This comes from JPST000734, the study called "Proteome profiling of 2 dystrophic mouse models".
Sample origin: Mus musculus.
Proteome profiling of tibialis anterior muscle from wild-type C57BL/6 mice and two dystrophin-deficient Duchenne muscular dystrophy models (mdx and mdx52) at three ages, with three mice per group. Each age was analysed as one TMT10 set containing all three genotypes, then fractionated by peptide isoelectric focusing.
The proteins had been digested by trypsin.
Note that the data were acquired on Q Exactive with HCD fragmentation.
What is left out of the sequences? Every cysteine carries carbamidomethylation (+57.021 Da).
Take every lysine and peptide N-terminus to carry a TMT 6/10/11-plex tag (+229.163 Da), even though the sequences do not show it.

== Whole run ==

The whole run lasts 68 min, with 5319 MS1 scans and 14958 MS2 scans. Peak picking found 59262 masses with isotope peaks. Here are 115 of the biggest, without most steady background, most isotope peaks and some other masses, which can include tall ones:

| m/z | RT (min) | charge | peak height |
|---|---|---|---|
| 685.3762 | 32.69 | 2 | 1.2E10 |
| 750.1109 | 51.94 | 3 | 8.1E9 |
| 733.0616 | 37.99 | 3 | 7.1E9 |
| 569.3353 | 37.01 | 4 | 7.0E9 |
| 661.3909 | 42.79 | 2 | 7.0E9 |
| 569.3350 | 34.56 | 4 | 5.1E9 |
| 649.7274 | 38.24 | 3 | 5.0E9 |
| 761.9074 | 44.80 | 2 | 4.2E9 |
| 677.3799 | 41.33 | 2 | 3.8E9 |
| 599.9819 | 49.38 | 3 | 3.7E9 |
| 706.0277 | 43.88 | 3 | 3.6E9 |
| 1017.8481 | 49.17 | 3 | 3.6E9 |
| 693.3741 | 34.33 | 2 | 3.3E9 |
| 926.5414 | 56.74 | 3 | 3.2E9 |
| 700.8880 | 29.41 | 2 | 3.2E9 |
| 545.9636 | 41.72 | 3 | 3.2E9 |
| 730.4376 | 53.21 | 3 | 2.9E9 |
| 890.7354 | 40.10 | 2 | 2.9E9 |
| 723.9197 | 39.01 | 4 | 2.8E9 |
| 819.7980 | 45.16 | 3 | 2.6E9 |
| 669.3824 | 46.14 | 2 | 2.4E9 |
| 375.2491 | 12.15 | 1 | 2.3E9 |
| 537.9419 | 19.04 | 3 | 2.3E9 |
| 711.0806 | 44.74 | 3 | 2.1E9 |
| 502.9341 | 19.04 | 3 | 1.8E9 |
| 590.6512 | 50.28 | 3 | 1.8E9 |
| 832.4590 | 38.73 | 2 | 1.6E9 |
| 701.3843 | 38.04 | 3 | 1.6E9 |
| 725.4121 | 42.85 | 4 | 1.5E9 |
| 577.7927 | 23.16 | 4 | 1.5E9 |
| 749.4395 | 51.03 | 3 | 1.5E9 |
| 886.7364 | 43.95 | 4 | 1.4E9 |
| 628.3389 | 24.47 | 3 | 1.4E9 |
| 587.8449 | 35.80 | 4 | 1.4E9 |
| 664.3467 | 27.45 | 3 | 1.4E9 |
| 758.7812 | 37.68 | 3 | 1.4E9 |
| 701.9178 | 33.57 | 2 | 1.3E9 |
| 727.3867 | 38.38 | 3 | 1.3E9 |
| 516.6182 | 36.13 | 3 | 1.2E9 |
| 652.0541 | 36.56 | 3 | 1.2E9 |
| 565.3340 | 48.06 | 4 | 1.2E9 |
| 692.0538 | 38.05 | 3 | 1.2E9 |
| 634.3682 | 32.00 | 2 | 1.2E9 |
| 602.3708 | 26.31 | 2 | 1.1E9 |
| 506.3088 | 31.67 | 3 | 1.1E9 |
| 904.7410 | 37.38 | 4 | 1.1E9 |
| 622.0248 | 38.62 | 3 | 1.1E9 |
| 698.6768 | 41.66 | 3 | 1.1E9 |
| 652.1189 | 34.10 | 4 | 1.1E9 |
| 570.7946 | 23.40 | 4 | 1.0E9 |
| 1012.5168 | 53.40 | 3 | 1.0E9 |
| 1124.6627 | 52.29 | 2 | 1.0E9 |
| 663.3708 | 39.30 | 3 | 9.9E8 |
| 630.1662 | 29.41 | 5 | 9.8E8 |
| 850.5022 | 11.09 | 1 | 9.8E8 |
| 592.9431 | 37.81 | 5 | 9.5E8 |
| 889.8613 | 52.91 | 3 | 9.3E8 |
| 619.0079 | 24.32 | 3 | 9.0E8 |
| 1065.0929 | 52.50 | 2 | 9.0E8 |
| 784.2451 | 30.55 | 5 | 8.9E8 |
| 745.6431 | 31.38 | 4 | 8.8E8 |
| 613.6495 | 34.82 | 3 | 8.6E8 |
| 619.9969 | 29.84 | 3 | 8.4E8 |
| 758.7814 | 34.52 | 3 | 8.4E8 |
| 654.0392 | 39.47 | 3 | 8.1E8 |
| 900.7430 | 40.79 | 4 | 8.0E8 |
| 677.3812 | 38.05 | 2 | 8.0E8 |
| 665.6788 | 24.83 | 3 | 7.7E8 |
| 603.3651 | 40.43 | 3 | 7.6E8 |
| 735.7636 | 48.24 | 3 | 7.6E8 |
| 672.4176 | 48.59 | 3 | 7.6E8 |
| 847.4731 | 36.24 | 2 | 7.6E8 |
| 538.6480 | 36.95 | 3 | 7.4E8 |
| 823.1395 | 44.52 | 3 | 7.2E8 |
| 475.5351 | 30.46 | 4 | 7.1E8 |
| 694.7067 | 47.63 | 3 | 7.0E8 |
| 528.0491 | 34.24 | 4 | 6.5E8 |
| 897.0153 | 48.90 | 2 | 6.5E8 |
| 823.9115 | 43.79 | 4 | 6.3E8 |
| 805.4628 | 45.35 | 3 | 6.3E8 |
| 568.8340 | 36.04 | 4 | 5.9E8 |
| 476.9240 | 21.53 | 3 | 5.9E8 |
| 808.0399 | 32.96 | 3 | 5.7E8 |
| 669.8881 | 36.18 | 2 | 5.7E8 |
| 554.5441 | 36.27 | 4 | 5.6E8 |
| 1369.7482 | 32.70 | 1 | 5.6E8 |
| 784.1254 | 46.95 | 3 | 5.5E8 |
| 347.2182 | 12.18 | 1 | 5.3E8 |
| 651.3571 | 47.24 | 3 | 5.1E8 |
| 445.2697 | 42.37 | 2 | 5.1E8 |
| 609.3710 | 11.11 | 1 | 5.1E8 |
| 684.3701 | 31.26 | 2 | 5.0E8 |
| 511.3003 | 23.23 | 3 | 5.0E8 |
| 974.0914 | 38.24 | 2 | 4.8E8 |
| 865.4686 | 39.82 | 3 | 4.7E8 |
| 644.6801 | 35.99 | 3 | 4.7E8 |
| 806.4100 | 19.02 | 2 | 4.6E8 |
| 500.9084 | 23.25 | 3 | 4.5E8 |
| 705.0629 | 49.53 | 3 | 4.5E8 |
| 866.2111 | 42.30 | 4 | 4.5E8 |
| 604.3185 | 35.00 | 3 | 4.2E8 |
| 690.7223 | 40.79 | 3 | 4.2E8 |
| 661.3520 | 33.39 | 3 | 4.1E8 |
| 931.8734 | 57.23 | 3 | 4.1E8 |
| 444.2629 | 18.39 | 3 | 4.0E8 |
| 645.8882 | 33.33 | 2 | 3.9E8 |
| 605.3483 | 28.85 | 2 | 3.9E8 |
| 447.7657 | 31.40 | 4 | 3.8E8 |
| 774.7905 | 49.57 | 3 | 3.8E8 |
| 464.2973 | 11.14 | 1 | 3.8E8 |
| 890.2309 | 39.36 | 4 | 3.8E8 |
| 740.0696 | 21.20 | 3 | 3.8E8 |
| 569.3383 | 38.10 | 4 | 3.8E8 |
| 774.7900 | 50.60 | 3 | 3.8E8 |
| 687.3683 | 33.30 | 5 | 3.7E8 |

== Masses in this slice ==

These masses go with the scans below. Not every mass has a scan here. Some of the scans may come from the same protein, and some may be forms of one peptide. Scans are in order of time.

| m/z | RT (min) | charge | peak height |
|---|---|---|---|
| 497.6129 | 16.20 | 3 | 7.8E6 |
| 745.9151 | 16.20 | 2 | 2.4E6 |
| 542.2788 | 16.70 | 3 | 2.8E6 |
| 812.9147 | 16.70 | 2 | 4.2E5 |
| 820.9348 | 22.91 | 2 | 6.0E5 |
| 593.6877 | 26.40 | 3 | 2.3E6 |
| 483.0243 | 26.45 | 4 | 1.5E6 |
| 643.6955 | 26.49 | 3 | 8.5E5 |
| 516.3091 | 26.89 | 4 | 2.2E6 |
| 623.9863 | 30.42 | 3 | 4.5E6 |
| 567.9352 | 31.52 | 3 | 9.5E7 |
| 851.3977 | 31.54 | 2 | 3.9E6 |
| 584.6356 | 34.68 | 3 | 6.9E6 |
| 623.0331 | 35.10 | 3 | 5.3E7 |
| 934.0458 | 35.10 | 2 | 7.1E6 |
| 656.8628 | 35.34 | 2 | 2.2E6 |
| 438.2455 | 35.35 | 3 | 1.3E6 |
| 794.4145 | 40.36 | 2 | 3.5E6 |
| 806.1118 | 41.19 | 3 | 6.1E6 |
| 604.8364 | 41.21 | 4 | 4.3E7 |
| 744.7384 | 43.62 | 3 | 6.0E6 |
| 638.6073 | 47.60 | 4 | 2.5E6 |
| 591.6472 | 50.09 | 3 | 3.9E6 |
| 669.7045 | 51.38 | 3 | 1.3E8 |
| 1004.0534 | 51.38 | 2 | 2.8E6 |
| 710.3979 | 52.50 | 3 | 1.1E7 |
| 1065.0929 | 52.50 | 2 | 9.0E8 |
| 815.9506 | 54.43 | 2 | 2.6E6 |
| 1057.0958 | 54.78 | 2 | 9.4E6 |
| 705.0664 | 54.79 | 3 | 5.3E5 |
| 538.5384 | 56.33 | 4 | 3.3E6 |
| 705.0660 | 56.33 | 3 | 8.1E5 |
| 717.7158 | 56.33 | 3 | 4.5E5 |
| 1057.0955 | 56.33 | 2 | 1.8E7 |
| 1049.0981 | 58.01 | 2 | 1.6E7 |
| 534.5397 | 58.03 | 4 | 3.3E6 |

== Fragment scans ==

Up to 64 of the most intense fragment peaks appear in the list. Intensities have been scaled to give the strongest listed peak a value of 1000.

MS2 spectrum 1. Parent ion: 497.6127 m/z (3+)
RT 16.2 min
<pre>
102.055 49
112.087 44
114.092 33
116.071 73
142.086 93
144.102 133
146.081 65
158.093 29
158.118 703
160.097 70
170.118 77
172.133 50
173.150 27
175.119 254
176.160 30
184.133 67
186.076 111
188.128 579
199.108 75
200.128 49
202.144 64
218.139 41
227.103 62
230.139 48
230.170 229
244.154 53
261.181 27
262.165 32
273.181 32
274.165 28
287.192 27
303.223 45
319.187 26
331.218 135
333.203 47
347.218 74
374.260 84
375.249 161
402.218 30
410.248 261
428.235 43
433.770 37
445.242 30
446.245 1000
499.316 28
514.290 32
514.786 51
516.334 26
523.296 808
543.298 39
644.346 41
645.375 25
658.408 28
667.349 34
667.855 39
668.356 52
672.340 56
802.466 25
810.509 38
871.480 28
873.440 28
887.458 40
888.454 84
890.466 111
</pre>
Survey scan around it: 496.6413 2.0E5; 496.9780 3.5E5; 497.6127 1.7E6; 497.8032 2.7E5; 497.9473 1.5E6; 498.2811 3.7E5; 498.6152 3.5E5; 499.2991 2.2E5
Suggested sequence: TDPETGKER
Estimated confidence: 98%
Fragment ions: 175.119 is y1 | 410.248 is y5++ | 523.296 is y7++ | 331.218 is b1 | 446.245 is b2 | 543.298 is b3 | 672.340 is b4 | 158.093 is y1-NH3 | 802.466 is y5-NH3 | 514.290 is y7-H2O++ | 514.786 is y7-NH3++ | 428.235 is b2-H2O | 303.223 is a1 | 644.346 is a4 | 199.108 is internal PE-CO | 227.103 is internal PE | 516.334 is internal TGK | 645.375 is internal ETGK | 102.055 is E immonium | 112.087 is R-NH3 immonium | 230.170 is whole tag

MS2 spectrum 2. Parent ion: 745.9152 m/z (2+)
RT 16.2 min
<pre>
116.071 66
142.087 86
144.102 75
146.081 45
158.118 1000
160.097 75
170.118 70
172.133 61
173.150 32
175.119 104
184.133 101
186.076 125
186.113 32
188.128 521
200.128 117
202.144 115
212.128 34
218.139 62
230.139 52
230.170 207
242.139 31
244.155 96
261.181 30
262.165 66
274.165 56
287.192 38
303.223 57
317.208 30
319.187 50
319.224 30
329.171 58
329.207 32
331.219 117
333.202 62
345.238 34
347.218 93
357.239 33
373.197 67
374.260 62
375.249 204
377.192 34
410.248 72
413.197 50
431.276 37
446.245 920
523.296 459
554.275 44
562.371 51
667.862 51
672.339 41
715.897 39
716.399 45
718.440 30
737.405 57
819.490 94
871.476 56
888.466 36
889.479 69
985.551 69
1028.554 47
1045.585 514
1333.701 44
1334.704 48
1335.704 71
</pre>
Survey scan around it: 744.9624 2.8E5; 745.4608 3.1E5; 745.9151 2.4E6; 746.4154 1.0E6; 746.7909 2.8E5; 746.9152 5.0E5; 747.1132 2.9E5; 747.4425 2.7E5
Same neutral mass as scan 1, in a different charge state and at about the same time. Shared peaks include that scan's b1, b2, b4, y1, y5++ and y7++.
Suggested sequence: TDPETGKER
Estimated confidence: 95%
Fragment ions: 175.119 is y1 | 718.440 is y4 | 819.490 is y5 | 410.248 is y5++ | 1045.585 is y7 | 523.296 is y7++ | 331.219 is b1 | 446.245 is b2 | 672.339 is b4 | 1028.554 is y7-NH3 | 303.223 is a1 | 737.405 is p-NH3++ | 871.476 is internal PETGKE | 230.170 is whole tag

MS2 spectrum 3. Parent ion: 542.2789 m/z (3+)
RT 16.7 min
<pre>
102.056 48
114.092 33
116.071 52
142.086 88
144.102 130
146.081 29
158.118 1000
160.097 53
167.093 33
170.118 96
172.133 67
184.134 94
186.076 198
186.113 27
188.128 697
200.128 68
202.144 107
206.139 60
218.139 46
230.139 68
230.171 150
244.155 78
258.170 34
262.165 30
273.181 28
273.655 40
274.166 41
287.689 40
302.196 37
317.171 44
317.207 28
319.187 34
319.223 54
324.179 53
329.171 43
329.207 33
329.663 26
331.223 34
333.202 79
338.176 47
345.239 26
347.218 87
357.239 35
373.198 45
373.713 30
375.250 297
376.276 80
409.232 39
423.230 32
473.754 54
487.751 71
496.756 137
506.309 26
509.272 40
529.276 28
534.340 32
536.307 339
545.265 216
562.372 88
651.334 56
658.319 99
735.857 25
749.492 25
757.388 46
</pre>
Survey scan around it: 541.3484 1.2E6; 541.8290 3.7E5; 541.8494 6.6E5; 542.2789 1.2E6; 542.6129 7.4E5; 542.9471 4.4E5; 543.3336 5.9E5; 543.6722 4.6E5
Suggested sequence: CREVAEN(deam)CK
Estimated confidence: 99%
Fragment ions: 376.276 is y1 | 536.307 is y2 | 651.334 is y3 | 273.655 is b2++ | 338.176 is b3++ | 423.230 is b5++ | 487.751 is b6++ | 545.265 is b7++ | 529.276 is b2-NH3 | 658.319 is b3-NH3 | 329.171 is b3-H2O++ | 329.663 is b3-NH3++ | 757.388 is b4-NH3 | 102.056 is E immonium | 230.171 is whole tag

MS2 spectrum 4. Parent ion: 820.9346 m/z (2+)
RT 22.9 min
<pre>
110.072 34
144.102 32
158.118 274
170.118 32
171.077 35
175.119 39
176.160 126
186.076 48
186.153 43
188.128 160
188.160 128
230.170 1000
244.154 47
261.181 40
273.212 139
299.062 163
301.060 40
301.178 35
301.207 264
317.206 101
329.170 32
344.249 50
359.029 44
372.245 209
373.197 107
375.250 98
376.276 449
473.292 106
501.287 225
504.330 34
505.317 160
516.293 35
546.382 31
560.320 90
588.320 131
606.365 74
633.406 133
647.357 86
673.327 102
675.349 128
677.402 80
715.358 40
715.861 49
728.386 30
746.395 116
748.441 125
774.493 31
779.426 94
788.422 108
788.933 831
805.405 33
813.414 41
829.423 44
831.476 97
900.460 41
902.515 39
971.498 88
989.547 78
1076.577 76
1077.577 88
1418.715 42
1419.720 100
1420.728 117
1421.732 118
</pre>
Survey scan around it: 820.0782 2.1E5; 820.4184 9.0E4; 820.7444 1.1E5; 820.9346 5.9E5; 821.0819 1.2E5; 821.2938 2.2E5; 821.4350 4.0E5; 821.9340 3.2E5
Suggested sequence: AAESSAM(ox)AATEK
Estimated confidence: 99%
Fragment ions: 376.276 is y1 | 505.317 is y2 | 606.365 is y3 | 677.402 is y4 | 748.441 is y5 | 301.207 is b1 | 372.245 is b2 | 501.287 is b3 | 588.320 is b4 | 675.349 is b5 | 746.395 is b6 | 831.476 is y6-CH4SO | 902.515 is y7-CH4SO | 989.547 is y8-CH4SO | 1076.577 is y9-CH4SO | 829.423 is b7-CH4SO | 900.460 is b8-CH4SO | 971.498 is b9-CH4SO | 273.212 is a1 | 344.249 is a2 | 473.292 is a3 | 560.320 is a4 | 647.357 is a5 | 788.933 is p-CH4SO++ | 230.170 is whole tag | 1077.577 is y9-CH4SO isotope

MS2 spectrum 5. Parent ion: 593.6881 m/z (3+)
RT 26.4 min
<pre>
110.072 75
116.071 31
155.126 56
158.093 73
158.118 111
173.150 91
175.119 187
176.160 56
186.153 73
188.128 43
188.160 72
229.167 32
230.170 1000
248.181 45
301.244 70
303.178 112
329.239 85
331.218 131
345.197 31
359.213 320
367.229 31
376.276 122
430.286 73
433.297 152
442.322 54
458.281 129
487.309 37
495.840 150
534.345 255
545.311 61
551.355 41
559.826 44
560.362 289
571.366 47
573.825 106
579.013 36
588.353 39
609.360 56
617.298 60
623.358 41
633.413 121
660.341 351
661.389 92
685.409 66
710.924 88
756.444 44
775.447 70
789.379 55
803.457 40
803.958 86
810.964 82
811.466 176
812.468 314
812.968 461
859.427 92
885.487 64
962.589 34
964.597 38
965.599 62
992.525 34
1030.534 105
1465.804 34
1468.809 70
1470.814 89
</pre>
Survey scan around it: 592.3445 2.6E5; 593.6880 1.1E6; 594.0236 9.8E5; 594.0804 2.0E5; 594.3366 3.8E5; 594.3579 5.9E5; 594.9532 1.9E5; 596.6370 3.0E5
Suggested sequence: EVSDEKVTGK
Estimated confidence: 99%
Fragment ions: 376.276 is y1 | 433.297 is y2 | 534.345 is y3 | 633.413 is y4 | 495.840 is y5++ | 560.362 is y6++ | 661.389 is y8++ | 710.924 is y9++ | 359.213 is b1 | 458.281 is b2 | 545.311 is b3 | 660.341 is b4 | 789.379 is b5 | 573.825 is b6++ | 623.358 is b7++ | 551.355 is y6-H2O++ | 609.360 is y7-NH3++ | 331.218 is a1 | 430.286 is a2 | 230.170 is whole tag

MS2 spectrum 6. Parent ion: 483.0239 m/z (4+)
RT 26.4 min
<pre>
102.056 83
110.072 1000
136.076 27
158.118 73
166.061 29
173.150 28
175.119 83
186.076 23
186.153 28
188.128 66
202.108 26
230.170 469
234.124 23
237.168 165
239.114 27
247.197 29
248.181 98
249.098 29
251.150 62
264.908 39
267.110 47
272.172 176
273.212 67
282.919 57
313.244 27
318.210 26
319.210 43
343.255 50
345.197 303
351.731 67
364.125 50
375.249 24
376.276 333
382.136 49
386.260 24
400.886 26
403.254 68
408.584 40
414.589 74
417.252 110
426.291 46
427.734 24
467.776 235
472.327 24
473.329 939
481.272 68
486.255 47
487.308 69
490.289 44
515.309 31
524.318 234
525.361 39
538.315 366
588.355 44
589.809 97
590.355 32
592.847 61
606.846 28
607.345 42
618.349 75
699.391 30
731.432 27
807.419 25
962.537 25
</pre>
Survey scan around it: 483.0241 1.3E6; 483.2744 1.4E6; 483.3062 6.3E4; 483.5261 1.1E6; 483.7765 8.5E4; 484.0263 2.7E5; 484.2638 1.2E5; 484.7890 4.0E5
Suggested sequence: N(deam)KMEIHEDPK
Estimated confidence: 99%
Fragment ions: 376.276 is y1 | 473.329 is y2 | 237.168 is y2++ | 588.355 is y3 | 427.734 is y5++ | 345.197 is b1 | 351.731 is b2++ | 417.252 is b3++ | 962.537 is b4 | 538.315 is b5++ | 606.846 is b6++ | 486.255 is b8+++ | 699.391 is y4-H2O | 239.114 is internal HE-CO | 249.098 is internal HE-H2O | 251.150 is internal IH | 267.110 is internal HE | 364.125 is internal HED-H2O | 382.136 is internal HED | 618.349 is internal KME | 731.432 is internal KMEI | 102.056 is E immonium | 110.072 is H immonium | 230.170 is whole tag

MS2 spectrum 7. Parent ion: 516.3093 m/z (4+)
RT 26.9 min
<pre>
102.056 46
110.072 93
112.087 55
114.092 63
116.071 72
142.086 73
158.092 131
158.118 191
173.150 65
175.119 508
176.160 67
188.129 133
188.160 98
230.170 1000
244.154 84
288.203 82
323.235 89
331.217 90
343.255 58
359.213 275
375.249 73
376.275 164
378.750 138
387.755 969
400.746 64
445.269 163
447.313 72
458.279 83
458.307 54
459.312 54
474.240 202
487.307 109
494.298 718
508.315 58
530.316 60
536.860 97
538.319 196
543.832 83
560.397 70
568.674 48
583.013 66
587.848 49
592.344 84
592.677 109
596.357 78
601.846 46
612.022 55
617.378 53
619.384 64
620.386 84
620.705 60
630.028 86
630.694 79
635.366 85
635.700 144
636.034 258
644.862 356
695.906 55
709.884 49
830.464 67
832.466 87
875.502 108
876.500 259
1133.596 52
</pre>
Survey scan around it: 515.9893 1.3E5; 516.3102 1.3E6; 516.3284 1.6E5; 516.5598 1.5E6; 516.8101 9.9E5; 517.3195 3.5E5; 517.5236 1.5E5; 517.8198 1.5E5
Suggested sequence: EVGKDVSDEKLR
Estimated confidence: 99%
Fragment ions: 175.119 is y1 | 288.203 is y2 | 323.235 is y3++ | 387.755 is y4++ | 445.269 is y5++ | 538.319 is y7++ | 568.674 is y11+++ | 359.213 is b1 | 458.279 is b2 | 494.298 is b5++ | 543.832 is b6++ | 644.862 is b8++ | 592.344 is b10+++ | 158.092 is y1-NH3 | 378.750 is y4-H2O++ | 331.217 is a1 | 487.307 is a3 | 530.316 is internal GKD | 102.056 is E immonium | 112.087 is R-NH3 immonium | 230.170 is whole tag | 592.677 is b10+++ isotope

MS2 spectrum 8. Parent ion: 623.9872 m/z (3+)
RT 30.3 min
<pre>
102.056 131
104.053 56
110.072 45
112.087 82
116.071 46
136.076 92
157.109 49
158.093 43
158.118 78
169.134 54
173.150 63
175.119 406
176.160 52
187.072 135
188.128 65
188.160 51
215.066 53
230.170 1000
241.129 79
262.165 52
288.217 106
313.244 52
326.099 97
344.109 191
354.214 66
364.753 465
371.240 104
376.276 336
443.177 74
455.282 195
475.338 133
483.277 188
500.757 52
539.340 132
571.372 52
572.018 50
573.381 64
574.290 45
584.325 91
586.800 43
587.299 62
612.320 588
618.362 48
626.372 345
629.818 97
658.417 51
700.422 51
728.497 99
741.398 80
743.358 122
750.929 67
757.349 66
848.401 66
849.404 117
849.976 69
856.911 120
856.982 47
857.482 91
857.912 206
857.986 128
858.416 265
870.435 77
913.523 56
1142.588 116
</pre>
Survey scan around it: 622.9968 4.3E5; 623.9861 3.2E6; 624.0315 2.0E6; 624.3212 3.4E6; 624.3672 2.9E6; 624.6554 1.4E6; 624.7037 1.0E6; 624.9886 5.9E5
Suggested sequence: D(-h2o)GVEMTREDSYK
Estimated confidence: 85%
Alternatives: something unlisted 15%
Fragment ions: 376.276 is y1 | 539.340 is y2 | 626.372 is y3 | 741.398 is y4 | 870.435 is y5 | 629.818 is y8++ | 483.277 is b3 | 612.320 is b4 | 743.358 is b5 | 500.757 is b7++ | 455.282 is a3 | 584.325 is a4 | 102.056 is E immonium | 104.053 is M immonium | 112.087 is R-NH3 immonium | 136.076 is Y immonium | 230.170 is whole tag

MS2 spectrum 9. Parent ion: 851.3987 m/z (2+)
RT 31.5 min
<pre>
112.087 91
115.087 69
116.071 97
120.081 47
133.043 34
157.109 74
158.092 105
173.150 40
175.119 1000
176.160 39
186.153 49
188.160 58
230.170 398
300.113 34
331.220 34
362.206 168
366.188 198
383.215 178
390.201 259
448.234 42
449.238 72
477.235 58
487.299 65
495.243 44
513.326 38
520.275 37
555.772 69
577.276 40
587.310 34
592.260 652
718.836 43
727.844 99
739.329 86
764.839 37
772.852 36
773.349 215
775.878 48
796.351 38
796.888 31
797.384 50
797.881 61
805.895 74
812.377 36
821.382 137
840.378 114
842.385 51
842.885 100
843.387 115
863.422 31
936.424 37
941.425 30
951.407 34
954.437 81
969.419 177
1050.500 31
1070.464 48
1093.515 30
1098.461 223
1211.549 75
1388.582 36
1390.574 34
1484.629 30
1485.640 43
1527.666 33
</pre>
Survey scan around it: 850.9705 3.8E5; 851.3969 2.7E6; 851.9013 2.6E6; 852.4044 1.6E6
Suggested sequence: CSDFTEEICRR
Estimated confidence: 99%
Fragment ions: 175.119 is y1 | 331.220 is y2 | 555.772 is y8++ | 390.201 is b1 | 477.235 is b2 | 592.260 is b3 | 739.329 is b4 | 840.378 is b5 | 969.419 is b6 | 1098.461 is b7 | 1211.549 is b8 | 1527.666 is b10 | 157.109 is y1-H2O | 158.092 is y1-NH3 | 587.310 is y4-NH3 | 1093.515 is y8-NH3 | 951.407 is b6-H2O | 362.206 is a1 | 449.238 is a2 | 812.377 is a5 | 941.425 is a6 | 1070.464 is a7 | 842.385 is p-H2O++ | 842.885 is p-NH3++ | 112.087 is R-NH3 immonium | 120.081 is F immonium | 133.043 is C(cam) immonium | 230.170 is whole tag | 843.387 is p-NH3++ isotope

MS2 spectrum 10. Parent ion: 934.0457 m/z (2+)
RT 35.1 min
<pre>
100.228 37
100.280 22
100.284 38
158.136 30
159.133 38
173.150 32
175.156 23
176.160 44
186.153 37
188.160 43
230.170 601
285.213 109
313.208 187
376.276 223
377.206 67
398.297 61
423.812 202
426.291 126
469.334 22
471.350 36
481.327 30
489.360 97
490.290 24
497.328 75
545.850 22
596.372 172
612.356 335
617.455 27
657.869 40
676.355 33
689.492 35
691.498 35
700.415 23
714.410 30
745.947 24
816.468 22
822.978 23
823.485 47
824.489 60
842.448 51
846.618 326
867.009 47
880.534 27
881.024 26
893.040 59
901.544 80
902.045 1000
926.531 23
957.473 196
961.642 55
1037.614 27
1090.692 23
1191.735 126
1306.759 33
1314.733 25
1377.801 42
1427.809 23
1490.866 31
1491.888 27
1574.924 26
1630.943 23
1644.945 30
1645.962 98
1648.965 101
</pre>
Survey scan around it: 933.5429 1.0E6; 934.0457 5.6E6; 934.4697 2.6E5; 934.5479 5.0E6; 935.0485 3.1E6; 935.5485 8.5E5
Suggested sequence: M(ox)LADTEDKLK
Estimated confidence: 99%
Fragment ions: 376.276 is y1 | 489.360 is y2 | 846.618 is y3 | 961.642 is y4 | 1090.692 is y5 | 545.850 is y5++ | 1191.735 is y6 | 596.372 is y6++ | 1306.759 is y7 | 1377.801 is y8 | 745.947 is y9++ | 377.206 is b1 | 490.290 is b2 | 676.355 is b4 | 471.350 is y2-H2O | 426.291 is b2-CH4SO | 497.328 is b3-CH4SO | 612.356 is b4-CH4SO | 842.448 is b6-CH4SO | 957.473 is b7-CH4SO | 1314.733 is b8-CH4SO | 1427.809 is b9-CH4SO | 902.045 is p-CH4SO++ | 230.170 is whole tag

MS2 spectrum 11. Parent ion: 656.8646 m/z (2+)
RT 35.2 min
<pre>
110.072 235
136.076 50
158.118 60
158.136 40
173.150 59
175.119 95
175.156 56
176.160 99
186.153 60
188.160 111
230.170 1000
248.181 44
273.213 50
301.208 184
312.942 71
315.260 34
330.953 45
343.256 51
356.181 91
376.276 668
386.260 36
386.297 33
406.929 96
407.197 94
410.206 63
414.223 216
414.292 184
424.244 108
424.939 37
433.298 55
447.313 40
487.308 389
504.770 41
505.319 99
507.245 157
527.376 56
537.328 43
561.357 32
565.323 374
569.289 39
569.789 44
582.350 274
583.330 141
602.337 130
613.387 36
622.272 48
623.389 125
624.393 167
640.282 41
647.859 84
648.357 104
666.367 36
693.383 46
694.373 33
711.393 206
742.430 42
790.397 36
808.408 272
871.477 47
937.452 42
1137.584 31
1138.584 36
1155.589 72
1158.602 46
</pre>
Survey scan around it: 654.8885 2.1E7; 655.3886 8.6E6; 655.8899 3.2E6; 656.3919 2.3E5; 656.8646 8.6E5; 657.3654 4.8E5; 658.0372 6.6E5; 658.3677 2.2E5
Suggested sequence: ALLENEK with a calcium ion in place of two protons (+37.947 Da); the site is not settled
Estimated confidence: 90%
Fragment ions: 376.276 is y1 | 505.319 is y2 | 301.208 is b1 | 414.292 is b2 | 527.376 is b3 | 694.373 is b4 | 808.408 is b5 | 937.452 is b6 | 487.308 is y2-H2O | 602.337 is y3-NH3 | 790.397 is b5-H2O | 273.213 is a1 | 386.297 is a2 | 666.367 is a4 | 647.859 is p-H2O++ | 648.357 is p-NH3++ | 230.170 is whole tag

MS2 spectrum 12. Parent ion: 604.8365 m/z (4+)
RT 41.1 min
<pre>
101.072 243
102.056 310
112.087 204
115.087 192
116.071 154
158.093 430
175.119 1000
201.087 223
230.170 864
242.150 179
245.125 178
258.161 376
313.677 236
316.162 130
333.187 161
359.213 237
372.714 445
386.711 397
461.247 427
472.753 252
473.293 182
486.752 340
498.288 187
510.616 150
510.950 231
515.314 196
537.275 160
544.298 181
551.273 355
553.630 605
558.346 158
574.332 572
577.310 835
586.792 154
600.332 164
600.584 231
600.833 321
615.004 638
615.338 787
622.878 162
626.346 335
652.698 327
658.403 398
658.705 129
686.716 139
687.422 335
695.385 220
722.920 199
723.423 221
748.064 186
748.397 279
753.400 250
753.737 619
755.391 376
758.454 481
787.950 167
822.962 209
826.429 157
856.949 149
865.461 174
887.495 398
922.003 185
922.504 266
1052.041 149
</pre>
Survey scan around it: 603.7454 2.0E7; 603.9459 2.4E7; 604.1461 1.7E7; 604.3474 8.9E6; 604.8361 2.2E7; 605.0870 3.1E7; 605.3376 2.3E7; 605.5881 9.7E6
Suggested sequence: ERQEAEEAKEALLQASR
Estimated confidence: 99%
Fragment ions: 175.119 is y1 | 333.187 is y3 | 461.247 is y4 | 574.332 is y5 | 687.422 is y6 | 758.454 is y7 | 887.495 is y8 | 622.878 is y9++ | 658.403 is y10++ | 722.920 is y11++ | 822.962 is y13++ | 686.716 is y16+++ | 359.213 is b1 | 515.314 is b2 | 258.161 is b2++ | 386.711 is b4++ | 486.752 is b6++ | 551.273 is b7++ | 586.792 is b8++ | 510.616 is b9+++ | 553.630 is b10+++ | 865.461 is b11++ | 577.310 is b11+++ | 922.003 is b12++ | 615.004 is b12+++ | 652.698 is b13+++ | 695.385 is b14+++ | 158.093 is y1-NH3 | 245.125 is y2-NH3 | 316.162 is y3-NH3 | 498.288 is b2-NH3 | 626.346 is b3-NH3 | 313.677 is b3-NH3++ | 755.391 is b4-NH3 | 826.429 is b5-NH3 | 856.949 is b11-NH3++ | 600.332 is p-H2O++++ | 600.584 is p-NH3++++ | 201.087 is internal EA | 242.150 is internal LQ | 558.346 is internal EAK | 101.072 is Q immonium | 102.056 is E immonium | 112.087 is R-NH3 immonium | 230.170 is whole tag | 510.950 is b9+++ isotope | 600.833 is p-NH3++++ isotope | 615.338 is b12+++ isotope | 723.423 is y11++ isotope | 922.504 is b12++ isotope

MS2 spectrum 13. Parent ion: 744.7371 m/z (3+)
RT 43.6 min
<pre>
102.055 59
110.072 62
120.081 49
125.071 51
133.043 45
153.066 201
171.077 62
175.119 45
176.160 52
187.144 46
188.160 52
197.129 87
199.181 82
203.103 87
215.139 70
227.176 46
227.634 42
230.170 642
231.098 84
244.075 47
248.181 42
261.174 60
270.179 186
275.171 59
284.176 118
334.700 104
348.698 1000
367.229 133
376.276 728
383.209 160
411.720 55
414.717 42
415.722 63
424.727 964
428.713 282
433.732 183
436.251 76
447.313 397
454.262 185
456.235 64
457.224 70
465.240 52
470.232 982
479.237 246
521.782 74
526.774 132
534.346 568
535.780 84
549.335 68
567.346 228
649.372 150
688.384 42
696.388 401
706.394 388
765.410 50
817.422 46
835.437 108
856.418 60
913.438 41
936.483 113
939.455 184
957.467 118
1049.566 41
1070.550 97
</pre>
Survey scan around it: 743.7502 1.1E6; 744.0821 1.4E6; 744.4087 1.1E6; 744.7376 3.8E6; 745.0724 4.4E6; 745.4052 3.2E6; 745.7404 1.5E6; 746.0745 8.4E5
Suggested sequence: HSLECTLILTEGDSAK
Estimated confidence: 99%
Fragment ions: 376.276 is y1 | 447.313 is y2 | 534.346 is y3 | 649.372 is y4 | 706.394 is y5 | 835.437 is y6 | 936.483 is y7 | 1049.566 is y8 | 367.229 is b1 | 454.262 is b2 | 227.634 is b2++ | 567.346 is b3 | 284.176 is b3++ | 696.388 is b4 | 348.698 is b4++ | 856.418 is b5 | 428.713 is b5++ | 957.467 is b6 | 479.237 is b6++ | 1070.550 is b7 | 535.780 is b7++ | 688.384 is y5-H2O | 817.422 is y6-H2O | 436.251 is b2-H2O | 549.335 is b3-H2O | 275.171 is b3-H2O++ | 939.455 is b6-H2O | 470.232 is b6-H2O++ | 526.774 is b7-H2O++ | 187.144 is internal TL-CO | 197.129 is internal TL-H2O | 199.181 is internal LI-CO | 203.103 is internal TE-CO | 215.139 is internal TL | 227.176 is internal LI | 231.098 is internal TE | 102.055 is E immonium | 110.072 is H immonium | 133.043 is C(cam) immonium | 230.170 is whole tag

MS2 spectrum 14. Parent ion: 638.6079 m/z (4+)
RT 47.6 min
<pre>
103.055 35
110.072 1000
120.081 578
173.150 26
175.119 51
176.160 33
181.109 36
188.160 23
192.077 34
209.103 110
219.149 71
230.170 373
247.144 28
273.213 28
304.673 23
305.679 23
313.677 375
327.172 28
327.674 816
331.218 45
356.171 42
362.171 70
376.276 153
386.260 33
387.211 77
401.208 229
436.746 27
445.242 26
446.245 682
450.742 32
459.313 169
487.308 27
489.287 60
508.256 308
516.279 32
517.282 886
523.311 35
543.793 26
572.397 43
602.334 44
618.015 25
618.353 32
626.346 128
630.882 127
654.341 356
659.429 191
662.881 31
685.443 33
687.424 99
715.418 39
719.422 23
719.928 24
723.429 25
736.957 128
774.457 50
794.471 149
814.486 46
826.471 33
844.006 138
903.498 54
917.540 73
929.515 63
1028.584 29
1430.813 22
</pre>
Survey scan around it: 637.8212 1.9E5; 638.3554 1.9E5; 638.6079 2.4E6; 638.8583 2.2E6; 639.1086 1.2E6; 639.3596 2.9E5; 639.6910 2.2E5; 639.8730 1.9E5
Suggested sequence: TDAHFVDVIKEDSLM(ox)K
Estimated confidence: 99%
Fragment ions: 376.276 is y1 | 523.311 is y2 | 723.429 is y4 | 662.881 is y7++ | 719.422 is y8++ | 826.471 is y10++ | 331.218 is b1 | 446.245 is b2 | 517.282 is b3 | 654.341 is b4 | 327.674 is b4++ | 401.208 is b5++ | 450.742 is b6++ | 508.256 is b7++ | 459.313 is y2-CH4SO | 572.397 is y3-CH4SO | 659.429 is y4-CH4SO | 774.457 is y5-CH4SO | 903.498 is y6-CH4SO | 630.882 is y7-CH4SO++ | 687.424 is y8-CH4SO++ | 794.471 is y10-CH4SO++ | 489.287 is a3 | 626.346 is a4 | 181.109 is internal AH-CO | 209.103 is internal AH | 219.149 is internal FV-CO | 247.144 is internal FV | 356.171 is internal AHF | 362.171 is internal FVD | 487.308 is internal KE | 602.334 is internal KED | 685.443 is internal DVIK | 715.418 is internal IKED | 110.072 is H immonium | 120.081 is F immonium | 230.170 is whole tag | 719.928 is y8++ isotope

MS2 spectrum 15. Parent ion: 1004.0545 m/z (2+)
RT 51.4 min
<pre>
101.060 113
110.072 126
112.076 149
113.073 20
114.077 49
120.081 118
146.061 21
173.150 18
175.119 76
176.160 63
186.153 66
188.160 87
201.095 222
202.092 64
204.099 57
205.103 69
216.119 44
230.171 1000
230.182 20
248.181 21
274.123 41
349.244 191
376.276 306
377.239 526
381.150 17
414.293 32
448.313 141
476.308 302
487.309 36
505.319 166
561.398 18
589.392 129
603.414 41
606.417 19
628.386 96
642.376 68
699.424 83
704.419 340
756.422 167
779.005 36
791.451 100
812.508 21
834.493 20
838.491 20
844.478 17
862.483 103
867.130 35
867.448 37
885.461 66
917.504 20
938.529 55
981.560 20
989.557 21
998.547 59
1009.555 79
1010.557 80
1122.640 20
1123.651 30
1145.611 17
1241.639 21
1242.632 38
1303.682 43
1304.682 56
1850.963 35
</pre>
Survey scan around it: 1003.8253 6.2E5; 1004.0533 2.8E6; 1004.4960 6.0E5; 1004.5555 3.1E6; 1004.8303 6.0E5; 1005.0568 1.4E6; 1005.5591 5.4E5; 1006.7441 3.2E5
Suggested sequence: FVLDSAFLEGGHEK
Estimated confidence: 99%
Fragment ions: 376.276 is y1 | 505.319 is y2 | 642.376 is y3 | 756.422 is y5 | 885.461 is y6 | 998.547 is y7 | 1145.611 is y8 | 1303.682 is y10 | 377.239 is b1 | 476.308 is b2 | 589.392 is b3 | 704.419 is b4 | 791.451 is b5 | 862.483 is b6 | 1009.555 is b7 | 1122.640 is b8 | 487.309 is y2-H2O | 867.448 is y6-H2O | 844.478 is b6-H2O | 349.244 is a1 | 448.313 is a2 | 561.398 is a3 | 834.493 is a6 | 981.560 is a7 | 381.150 is internal EGGH | 110.072 is H immonium | 120.081 is F immonium | 230.171 is whole tag | 1010.557 is b7 isotope | 1304.682 is y10 isotope

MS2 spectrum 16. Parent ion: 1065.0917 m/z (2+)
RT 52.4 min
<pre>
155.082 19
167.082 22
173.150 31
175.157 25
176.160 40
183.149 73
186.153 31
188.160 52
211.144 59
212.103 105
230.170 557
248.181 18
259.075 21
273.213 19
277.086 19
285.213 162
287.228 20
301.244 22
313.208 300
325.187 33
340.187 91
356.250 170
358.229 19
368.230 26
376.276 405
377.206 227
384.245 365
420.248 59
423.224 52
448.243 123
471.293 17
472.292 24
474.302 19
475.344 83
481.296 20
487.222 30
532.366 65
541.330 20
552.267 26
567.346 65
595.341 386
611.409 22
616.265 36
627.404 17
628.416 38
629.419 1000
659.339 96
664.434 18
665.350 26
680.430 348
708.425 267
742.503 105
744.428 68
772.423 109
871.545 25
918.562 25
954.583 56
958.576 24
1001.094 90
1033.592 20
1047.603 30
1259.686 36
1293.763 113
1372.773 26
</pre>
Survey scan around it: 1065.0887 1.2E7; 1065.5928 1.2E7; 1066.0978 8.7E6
Suggested sequence: M(ox)APNIPLEM(ox)ELPGVK
Estimated confidence: 99%
Fragment ions: 376.276 is y1 | 475.344 is y2 | 532.366 is y3 | 629.419 is y4 | 742.503 is y5 | 871.545 is y6 | 377.206 is b1 | 448.243 is b2 | 659.339 is b4 | 772.423 is b5 | 611.409 is y4-H2O | 954.583 is y7-CH4SO | 1293.763 is y10-CH4SO | 384.245 is b2-CH4SO | 481.296 is b3-CH4SO | 595.341 is b4-CH4SO | 708.425 is b5-CH4SO | 918.562 is b7-CH4SO | 1047.603 is b8-CH4SO | 420.248 is a2 | 744.428 is a5 | 325.187 is internal PNI | 340.187 is internal PLE | 487.222 is internal PLEM(ox) | 616.265 is internal PLEM(ox)E | 230.170 is whole tag

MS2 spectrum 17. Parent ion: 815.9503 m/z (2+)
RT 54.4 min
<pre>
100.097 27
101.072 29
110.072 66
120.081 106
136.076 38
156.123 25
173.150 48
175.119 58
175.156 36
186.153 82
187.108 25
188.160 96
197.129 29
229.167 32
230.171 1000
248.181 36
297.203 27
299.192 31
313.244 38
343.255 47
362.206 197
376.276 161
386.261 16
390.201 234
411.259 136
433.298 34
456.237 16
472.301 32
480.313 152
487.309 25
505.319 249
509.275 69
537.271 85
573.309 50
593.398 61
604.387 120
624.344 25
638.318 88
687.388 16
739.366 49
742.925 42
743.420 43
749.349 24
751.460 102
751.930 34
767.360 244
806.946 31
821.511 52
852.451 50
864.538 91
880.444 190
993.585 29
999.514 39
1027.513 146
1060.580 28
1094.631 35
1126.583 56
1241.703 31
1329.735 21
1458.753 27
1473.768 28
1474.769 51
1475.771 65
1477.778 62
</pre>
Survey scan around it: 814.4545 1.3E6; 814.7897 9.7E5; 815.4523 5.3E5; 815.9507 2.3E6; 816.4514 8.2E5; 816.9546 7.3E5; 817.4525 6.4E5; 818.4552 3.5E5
Suggested sequence: CFTELFVKE
Estimated confidence: 99%
Fragment ions: 505.319 is y2 | 604.387 is y3 | 751.460 is y4 | 864.538 is y5 | 993.585 is y6 | 1094.631 is y7 | 1241.703 is y8 | 390.201 is b1 | 537.271 is b2 | 638.318 is b3 | 767.360 is b4 | 880.444 is b5 | 1027.513 is b6 | 1126.583 is b7 | 487.309 is y2-H2O | 749.349 is b4-H2O | 362.206 is a1 | 509.275 is a2 | 739.366 is a4 | 852.451 is a5 | 999.514 is a6 | 806.946 is p-H2O++ | 120.081 is F immonium | 230.171 is whole tag

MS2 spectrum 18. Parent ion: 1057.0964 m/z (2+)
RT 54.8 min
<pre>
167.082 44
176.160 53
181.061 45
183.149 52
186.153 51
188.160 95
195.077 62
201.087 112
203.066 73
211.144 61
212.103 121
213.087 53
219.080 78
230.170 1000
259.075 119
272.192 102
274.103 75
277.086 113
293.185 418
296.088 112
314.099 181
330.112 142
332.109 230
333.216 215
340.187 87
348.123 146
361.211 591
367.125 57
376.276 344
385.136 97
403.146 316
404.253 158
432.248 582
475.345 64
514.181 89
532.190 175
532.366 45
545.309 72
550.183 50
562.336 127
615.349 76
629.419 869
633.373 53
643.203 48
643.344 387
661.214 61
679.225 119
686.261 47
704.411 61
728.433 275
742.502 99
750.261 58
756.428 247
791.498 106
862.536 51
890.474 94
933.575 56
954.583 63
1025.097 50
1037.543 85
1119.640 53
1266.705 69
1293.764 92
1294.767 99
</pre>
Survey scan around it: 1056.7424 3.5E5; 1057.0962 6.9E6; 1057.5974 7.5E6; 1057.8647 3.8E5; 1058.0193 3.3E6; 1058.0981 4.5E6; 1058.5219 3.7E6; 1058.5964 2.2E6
Against scan 16, this peptide measures about 15.99 Da lighter. Shared peaks include that scan's y1, y2, y3, y4 and y5. Moved by the same mass: that scan's b1 to 361.211, b2 to 432.248, b4 to 643.344, b5 to 756.428.
Suggested sequence: MAPNIPLEM(ox)ELPGVK
Estimated confidence: 99%
Fragment ions: 376.276 is y1 | 475.345 is y2 | 532.366 is y3 | 629.419 is y4 | 742.502 is y5 | 361.211 is b1 | 432.248 is b2 | 643.344 is b4 | 756.428 is b5 | 954.583 is y7-CH4SO | 1293.764 is y10-CH4SO | 333.216 is a1 | 404.253 is a2 | 615.349 is a4 | 728.433 is a5 | 1025.097 is p-CH4SO++ | 340.187 is internal PLE | 230.170 is whole tag | 1294.767 is y10-CH4SO isotope

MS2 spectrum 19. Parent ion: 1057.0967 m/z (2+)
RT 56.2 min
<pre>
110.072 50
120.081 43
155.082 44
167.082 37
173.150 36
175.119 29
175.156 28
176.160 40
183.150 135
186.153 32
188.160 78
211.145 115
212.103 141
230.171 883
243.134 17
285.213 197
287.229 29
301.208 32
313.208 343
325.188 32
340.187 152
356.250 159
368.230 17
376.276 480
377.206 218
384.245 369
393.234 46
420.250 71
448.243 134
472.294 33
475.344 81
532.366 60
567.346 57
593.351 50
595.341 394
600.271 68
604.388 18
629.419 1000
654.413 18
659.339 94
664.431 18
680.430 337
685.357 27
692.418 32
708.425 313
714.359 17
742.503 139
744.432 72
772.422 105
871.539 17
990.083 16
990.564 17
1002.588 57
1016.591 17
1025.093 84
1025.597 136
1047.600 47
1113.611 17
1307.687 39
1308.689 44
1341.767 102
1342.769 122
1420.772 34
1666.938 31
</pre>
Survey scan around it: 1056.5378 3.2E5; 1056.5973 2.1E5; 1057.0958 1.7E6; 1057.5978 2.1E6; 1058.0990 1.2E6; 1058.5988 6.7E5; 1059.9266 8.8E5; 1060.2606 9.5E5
Same precursor as scan 18. A modification may sit on another residue here, which would move the fragments between the two sites. The peaks in common include scan 18's y1, y2, y3, y4 and y5.
Suggested sequence: M(ox)APNIPLEMELPGVK
Estimated confidence: 99%
Fragment ions: 376.276 is y1 | 475.344 is y2 | 532.366 is y3 | 629.419 is y4 | 742.503 is y5 | 871.539 is y6 | 1002.588 is y7 | 1341.767 is y10 | 377.206 is b1 | 448.243 is b2 | 659.339 is b4 | 772.422 is b5 | 1113.611 is y8-H2O | 384.245 is b2-CH4SO | 595.341 is b4-CH4SO | 708.425 is b5-CH4SO | 1047.600 is b8-CH4SO | 1307.687 is b10-CH4SO | 1420.772 is b11-CH4SO | 420.250 is a2 | 744.432 is a5 | 1025.093 is p-CH4SO++ | 325.188 is internal PNI | 340.187 is internal PLE | 600.271 is internal PLEME | 230.171 is whole tag | 1025.597 is p-CH4SO++ isotope | 1308.689 is b10-CH4SO isotope | 1342.769 is y10 isotope

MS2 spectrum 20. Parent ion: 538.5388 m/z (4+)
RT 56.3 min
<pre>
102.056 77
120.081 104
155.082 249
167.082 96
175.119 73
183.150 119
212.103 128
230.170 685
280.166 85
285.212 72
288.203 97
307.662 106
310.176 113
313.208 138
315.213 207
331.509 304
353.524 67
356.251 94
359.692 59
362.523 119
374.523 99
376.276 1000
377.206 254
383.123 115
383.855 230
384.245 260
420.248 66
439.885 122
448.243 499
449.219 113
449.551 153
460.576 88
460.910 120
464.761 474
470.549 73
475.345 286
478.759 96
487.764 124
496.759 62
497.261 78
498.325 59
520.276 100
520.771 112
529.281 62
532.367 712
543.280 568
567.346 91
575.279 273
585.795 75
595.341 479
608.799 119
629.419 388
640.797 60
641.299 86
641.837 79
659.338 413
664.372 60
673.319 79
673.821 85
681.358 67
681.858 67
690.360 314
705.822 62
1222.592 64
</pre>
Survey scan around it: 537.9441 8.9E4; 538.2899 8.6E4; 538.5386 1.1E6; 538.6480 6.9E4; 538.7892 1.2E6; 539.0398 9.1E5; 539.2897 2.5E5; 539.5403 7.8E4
Compared with scan 16, this peptide measures about 21.96 Da heavier. Shared peaks include that scan's b1, b2, b4, y1, y2, y3 and y4.
Suggested sequence: M(ox)APNIPLEMELPGVK with a calcium ion in place of two protons (+37.947 Da) (unlocalised)
Estimated confidence: 90%
Fragment ions: 376.276 is y1 | 475.345 is y2 | 532.367 is y3 | 629.419 is y4 | 315.213 is y4++ | 641.837 is y9++ | 690.360 is y10++ | 377.206 is b1 | 448.243 is b2 | 659.338 is b4 | 681.358 is y10-H2O++ | 384.245 is b2-CH4SO | 595.341 is b4-CH4SO | 420.248 is a2 | 102.056 is E immonium | 230.170 is whole tag | 681.858 is y10-H2O++ isotope

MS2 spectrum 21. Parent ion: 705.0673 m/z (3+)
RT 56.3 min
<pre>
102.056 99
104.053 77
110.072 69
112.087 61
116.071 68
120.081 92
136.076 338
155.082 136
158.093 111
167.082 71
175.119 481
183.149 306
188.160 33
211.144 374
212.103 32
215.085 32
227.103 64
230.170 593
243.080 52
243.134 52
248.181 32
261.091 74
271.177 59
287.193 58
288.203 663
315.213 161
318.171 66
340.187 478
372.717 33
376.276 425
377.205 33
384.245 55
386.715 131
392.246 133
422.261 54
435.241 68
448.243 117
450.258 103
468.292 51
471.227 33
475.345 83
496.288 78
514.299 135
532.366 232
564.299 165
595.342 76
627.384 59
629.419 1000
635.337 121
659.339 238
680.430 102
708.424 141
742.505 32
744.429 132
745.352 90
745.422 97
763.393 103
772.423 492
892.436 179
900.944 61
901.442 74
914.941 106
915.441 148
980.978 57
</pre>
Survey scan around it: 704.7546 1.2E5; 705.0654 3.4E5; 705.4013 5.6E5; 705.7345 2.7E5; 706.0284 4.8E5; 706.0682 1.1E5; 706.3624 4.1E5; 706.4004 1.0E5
The same neutral mass as scan 19, in a different charge state and at about the same time. The peaks in common include scan 19's b2, b4, b5, y1, y2, y3, y4 and y5.
Suggested sequence: M(ox)APNIPLEMELPGVK
Estimated confidence: 99%
Fragment ions: 376.276 is y1 | 475.345 is y2 | 532.366 is y3 | 629.419 is y4 | 315.213 is y4++ | 742.505 is y5 | 377.205 is b1 | 448.243 is b2 | 659.339 is b4 | 772.423 is b5 | 384.245 is b2-CH4SO | 595.342 is b4-CH4SO | 708.424 is b5-CH4SO | 744.429 is a5 | 340.187 is internal PLE | 471.227 is internal PLEM | 102.056 is E immonium | 104.053 is M immonium | 230.170 is whole tag

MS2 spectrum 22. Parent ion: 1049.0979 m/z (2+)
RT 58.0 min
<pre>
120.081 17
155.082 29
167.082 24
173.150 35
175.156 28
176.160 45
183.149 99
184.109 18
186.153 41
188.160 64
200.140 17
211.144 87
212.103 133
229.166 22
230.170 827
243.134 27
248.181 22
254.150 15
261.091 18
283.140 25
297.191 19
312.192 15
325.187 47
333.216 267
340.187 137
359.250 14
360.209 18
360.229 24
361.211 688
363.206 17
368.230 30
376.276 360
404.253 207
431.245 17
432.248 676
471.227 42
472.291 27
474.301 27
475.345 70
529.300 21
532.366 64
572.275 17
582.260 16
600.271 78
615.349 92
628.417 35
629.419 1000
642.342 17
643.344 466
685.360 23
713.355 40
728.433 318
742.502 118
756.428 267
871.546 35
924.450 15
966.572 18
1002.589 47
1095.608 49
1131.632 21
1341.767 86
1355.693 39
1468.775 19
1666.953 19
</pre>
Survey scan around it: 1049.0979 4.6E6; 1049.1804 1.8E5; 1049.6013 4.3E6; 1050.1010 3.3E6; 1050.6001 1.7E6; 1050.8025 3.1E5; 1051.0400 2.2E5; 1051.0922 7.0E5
Against scan 18, the neutral mass is about 16.00 Da lighter. The peaks in common include scan 18's b2, b4, b5, y1, y2, y3, y4 and y5.
Suggested sequence: MAPNIPLEMELPGVK
Estimated confidence: 99%
Fragment ions: 376.276 is y1 | 475.345 is y2 | 532.366 is y3 | 629.419 is y4 | 742.502 is y5 | 871.546 is y6 | 1002.589 is y7 | 1131.632 is y8 | 1341.767 is y10 | 361.211 is b1 | 432.248 is b2 | 529.300 is b3 | 643.344 is b4 | 756.428 is b5 | 966.572 is b7 | 1095.608 is b8 | 1355.693 is b10 | 1468.775 is b11 | 359.250 is y1-NH3 | 333.216 is a1 | 404.253 is a2 | 615.349 is a4 | 728.433 is a5 | 155.082 is internal PG | 183.149 is internal IP-CO | 184.109 is internal PN-CO | 211.144 is internal IP | 212.103 is internal PN | 243.134 is internal LE | 254.150 is internal PGV | 261.091 is internal EM | 283.140 is internal APN | 325.187 is internal PNI | 340.187 is internal PLE | 471.227 is internal PLEM | 600.271 is internal PLEME | 713.355 is internal PLEMEL | 230.170 is whole tag

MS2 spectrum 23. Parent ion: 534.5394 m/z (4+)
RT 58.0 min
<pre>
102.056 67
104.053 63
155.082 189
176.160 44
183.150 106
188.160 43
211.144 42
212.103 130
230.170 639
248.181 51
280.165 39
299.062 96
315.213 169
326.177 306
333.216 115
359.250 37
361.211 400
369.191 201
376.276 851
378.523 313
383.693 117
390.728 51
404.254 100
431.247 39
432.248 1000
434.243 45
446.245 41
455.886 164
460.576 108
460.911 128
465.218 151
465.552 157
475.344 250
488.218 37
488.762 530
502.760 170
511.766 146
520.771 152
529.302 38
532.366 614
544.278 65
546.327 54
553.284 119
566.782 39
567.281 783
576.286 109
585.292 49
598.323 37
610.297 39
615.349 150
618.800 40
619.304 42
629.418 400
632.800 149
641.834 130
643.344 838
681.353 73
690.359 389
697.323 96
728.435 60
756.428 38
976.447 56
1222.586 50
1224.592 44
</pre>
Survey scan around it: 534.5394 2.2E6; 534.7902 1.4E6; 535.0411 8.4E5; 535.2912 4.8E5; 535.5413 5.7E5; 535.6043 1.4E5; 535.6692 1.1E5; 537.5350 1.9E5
Suggested sequence: no confident match

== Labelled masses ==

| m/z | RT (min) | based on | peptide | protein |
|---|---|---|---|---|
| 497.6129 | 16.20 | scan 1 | TDPETGKER | Gpd2 |
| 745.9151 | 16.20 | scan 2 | TDPETGKER | Gpd2 |
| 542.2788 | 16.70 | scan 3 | CREVAEN(deam)CK | Idh3a |
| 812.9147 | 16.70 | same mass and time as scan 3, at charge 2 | CREVAEN(deam)CK | Idh3a |
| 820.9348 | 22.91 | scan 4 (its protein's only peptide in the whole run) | AAESSAM(ox)AATEK | Ndufa7 (rests on one peptide) |
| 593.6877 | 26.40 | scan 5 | EVSDEKVTGK | Mybpc2 |
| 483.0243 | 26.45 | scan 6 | N(deam)KMEIHEDPK | Mybpc2 |
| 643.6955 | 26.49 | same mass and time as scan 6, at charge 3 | N(deam)KMEIHEDPK | Mybpc2 |
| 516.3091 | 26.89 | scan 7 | EVGKDVSDEKLR | Cs |
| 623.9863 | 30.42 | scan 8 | D(-h2o)GVEMTREDSYK | Mybpc2 |
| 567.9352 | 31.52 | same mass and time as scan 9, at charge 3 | CSDFTEEICRR | Idh3a |
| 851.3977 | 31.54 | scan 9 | CSDFTEEICRR | Idh3a |
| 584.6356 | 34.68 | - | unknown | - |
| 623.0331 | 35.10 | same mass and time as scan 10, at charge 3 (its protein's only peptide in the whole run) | M(ox)LADTEDKLK | Clip1 (rests on one peptide) |
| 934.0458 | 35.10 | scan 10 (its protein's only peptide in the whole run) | M(ox)LADTEDKLK | Clip1 (rests on one peptide) |
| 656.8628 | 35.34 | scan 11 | ALLENEK with a calcium ion in place of two protons (+37.947 Da) (unlocalised) | Msn |
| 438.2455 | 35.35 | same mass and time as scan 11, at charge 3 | ALLENEK, carrying a calcium ion in place of two protons (+37.947 Da) at an undetermined site | Msn |
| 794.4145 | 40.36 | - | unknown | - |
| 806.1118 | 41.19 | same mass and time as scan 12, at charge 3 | ERQEAEEAKEALLQASR | Msn |
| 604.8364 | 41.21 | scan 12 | ERQEAEEAKEALLQASR | Msn |
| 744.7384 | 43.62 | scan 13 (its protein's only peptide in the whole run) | HSLECTLILTEGDSAK | Top2b (rests on one peptide) |
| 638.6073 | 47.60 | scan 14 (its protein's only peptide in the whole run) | TDAHFVDVIKEDSLM(ox)K | Adcy9 (rests on one peptide) |
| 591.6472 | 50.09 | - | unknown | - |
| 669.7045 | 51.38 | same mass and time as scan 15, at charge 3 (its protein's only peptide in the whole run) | FVLDSAFLEGGHEK | Prorsd1 (rests on one peptide) |
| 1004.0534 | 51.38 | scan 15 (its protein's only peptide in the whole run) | FVLDSAFLEGGHEK | Prorsd1 (rests on one peptide) |
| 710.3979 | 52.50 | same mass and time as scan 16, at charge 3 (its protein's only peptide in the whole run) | M(ox)APNIPLEM(ox)ELPGVK | Pdlim3 (rests on one peptide) |
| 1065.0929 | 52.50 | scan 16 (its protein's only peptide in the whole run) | M(ox)APNIPLEM(ox)ELPGVK | Pdlim3 (rests on one peptide) |
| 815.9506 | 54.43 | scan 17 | CFTELFVKE | Mybpc2 |
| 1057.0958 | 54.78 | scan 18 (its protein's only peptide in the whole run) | MAPNIPLEM(ox)ELPGVK | Pdlim3 (rests on one peptide) |
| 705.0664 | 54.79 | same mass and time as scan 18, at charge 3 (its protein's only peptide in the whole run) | MAPNIPLEM(ox)ELPGVK | Pdlim3 (rests on one peptide) |
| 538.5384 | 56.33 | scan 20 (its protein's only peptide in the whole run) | M(ox)APNIPLEMELPGVK + a calcium ion in place of two protons (+37.947 Da) (site open) | Pdlim3 (rests on one peptide) |
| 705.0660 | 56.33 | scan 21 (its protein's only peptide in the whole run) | M(ox)APNIPLEMELPGVK | Pdlim3 (rests on one peptide) |
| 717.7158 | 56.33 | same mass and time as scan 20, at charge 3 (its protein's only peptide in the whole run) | M(ox)APNIPLEMELPGVK plus a calcium ion in place of two protons (+37.947 Da), site not determined | Pdlim3 (rests on one peptide) |
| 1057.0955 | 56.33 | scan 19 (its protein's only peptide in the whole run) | M(ox)APNIPLEMELPGVK | Pdlim3 (rests on one peptide) |
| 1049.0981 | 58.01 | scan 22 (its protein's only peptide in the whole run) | MAPNIPLEMELPGVK | Pdlim3 (rests on one peptide) |
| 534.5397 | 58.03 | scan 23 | unknown | - |

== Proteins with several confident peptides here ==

- Scans 3 and 9: 2 peptides of Isocitrate dehydrogenase [NAD] subunit alpha, mitochondrial (Idh3a, Q9D6R2). These scans cover residues 215-223 and 351-361 of its 366 residues.
- Scans 5, 6, 8 and 17: 4 peptides of Myosin-binding protein C, fast-type (Mybpc2, Q5XKE0). These scans cover residues 330-338, 376-387, 456-465 and 1079-1088 of its 1136 residues.
- Scans 11 and 12: 2 peptides of Moesin (Msn, P26041). These scans cover residues 321-327 and 392-408 of its 577 residues.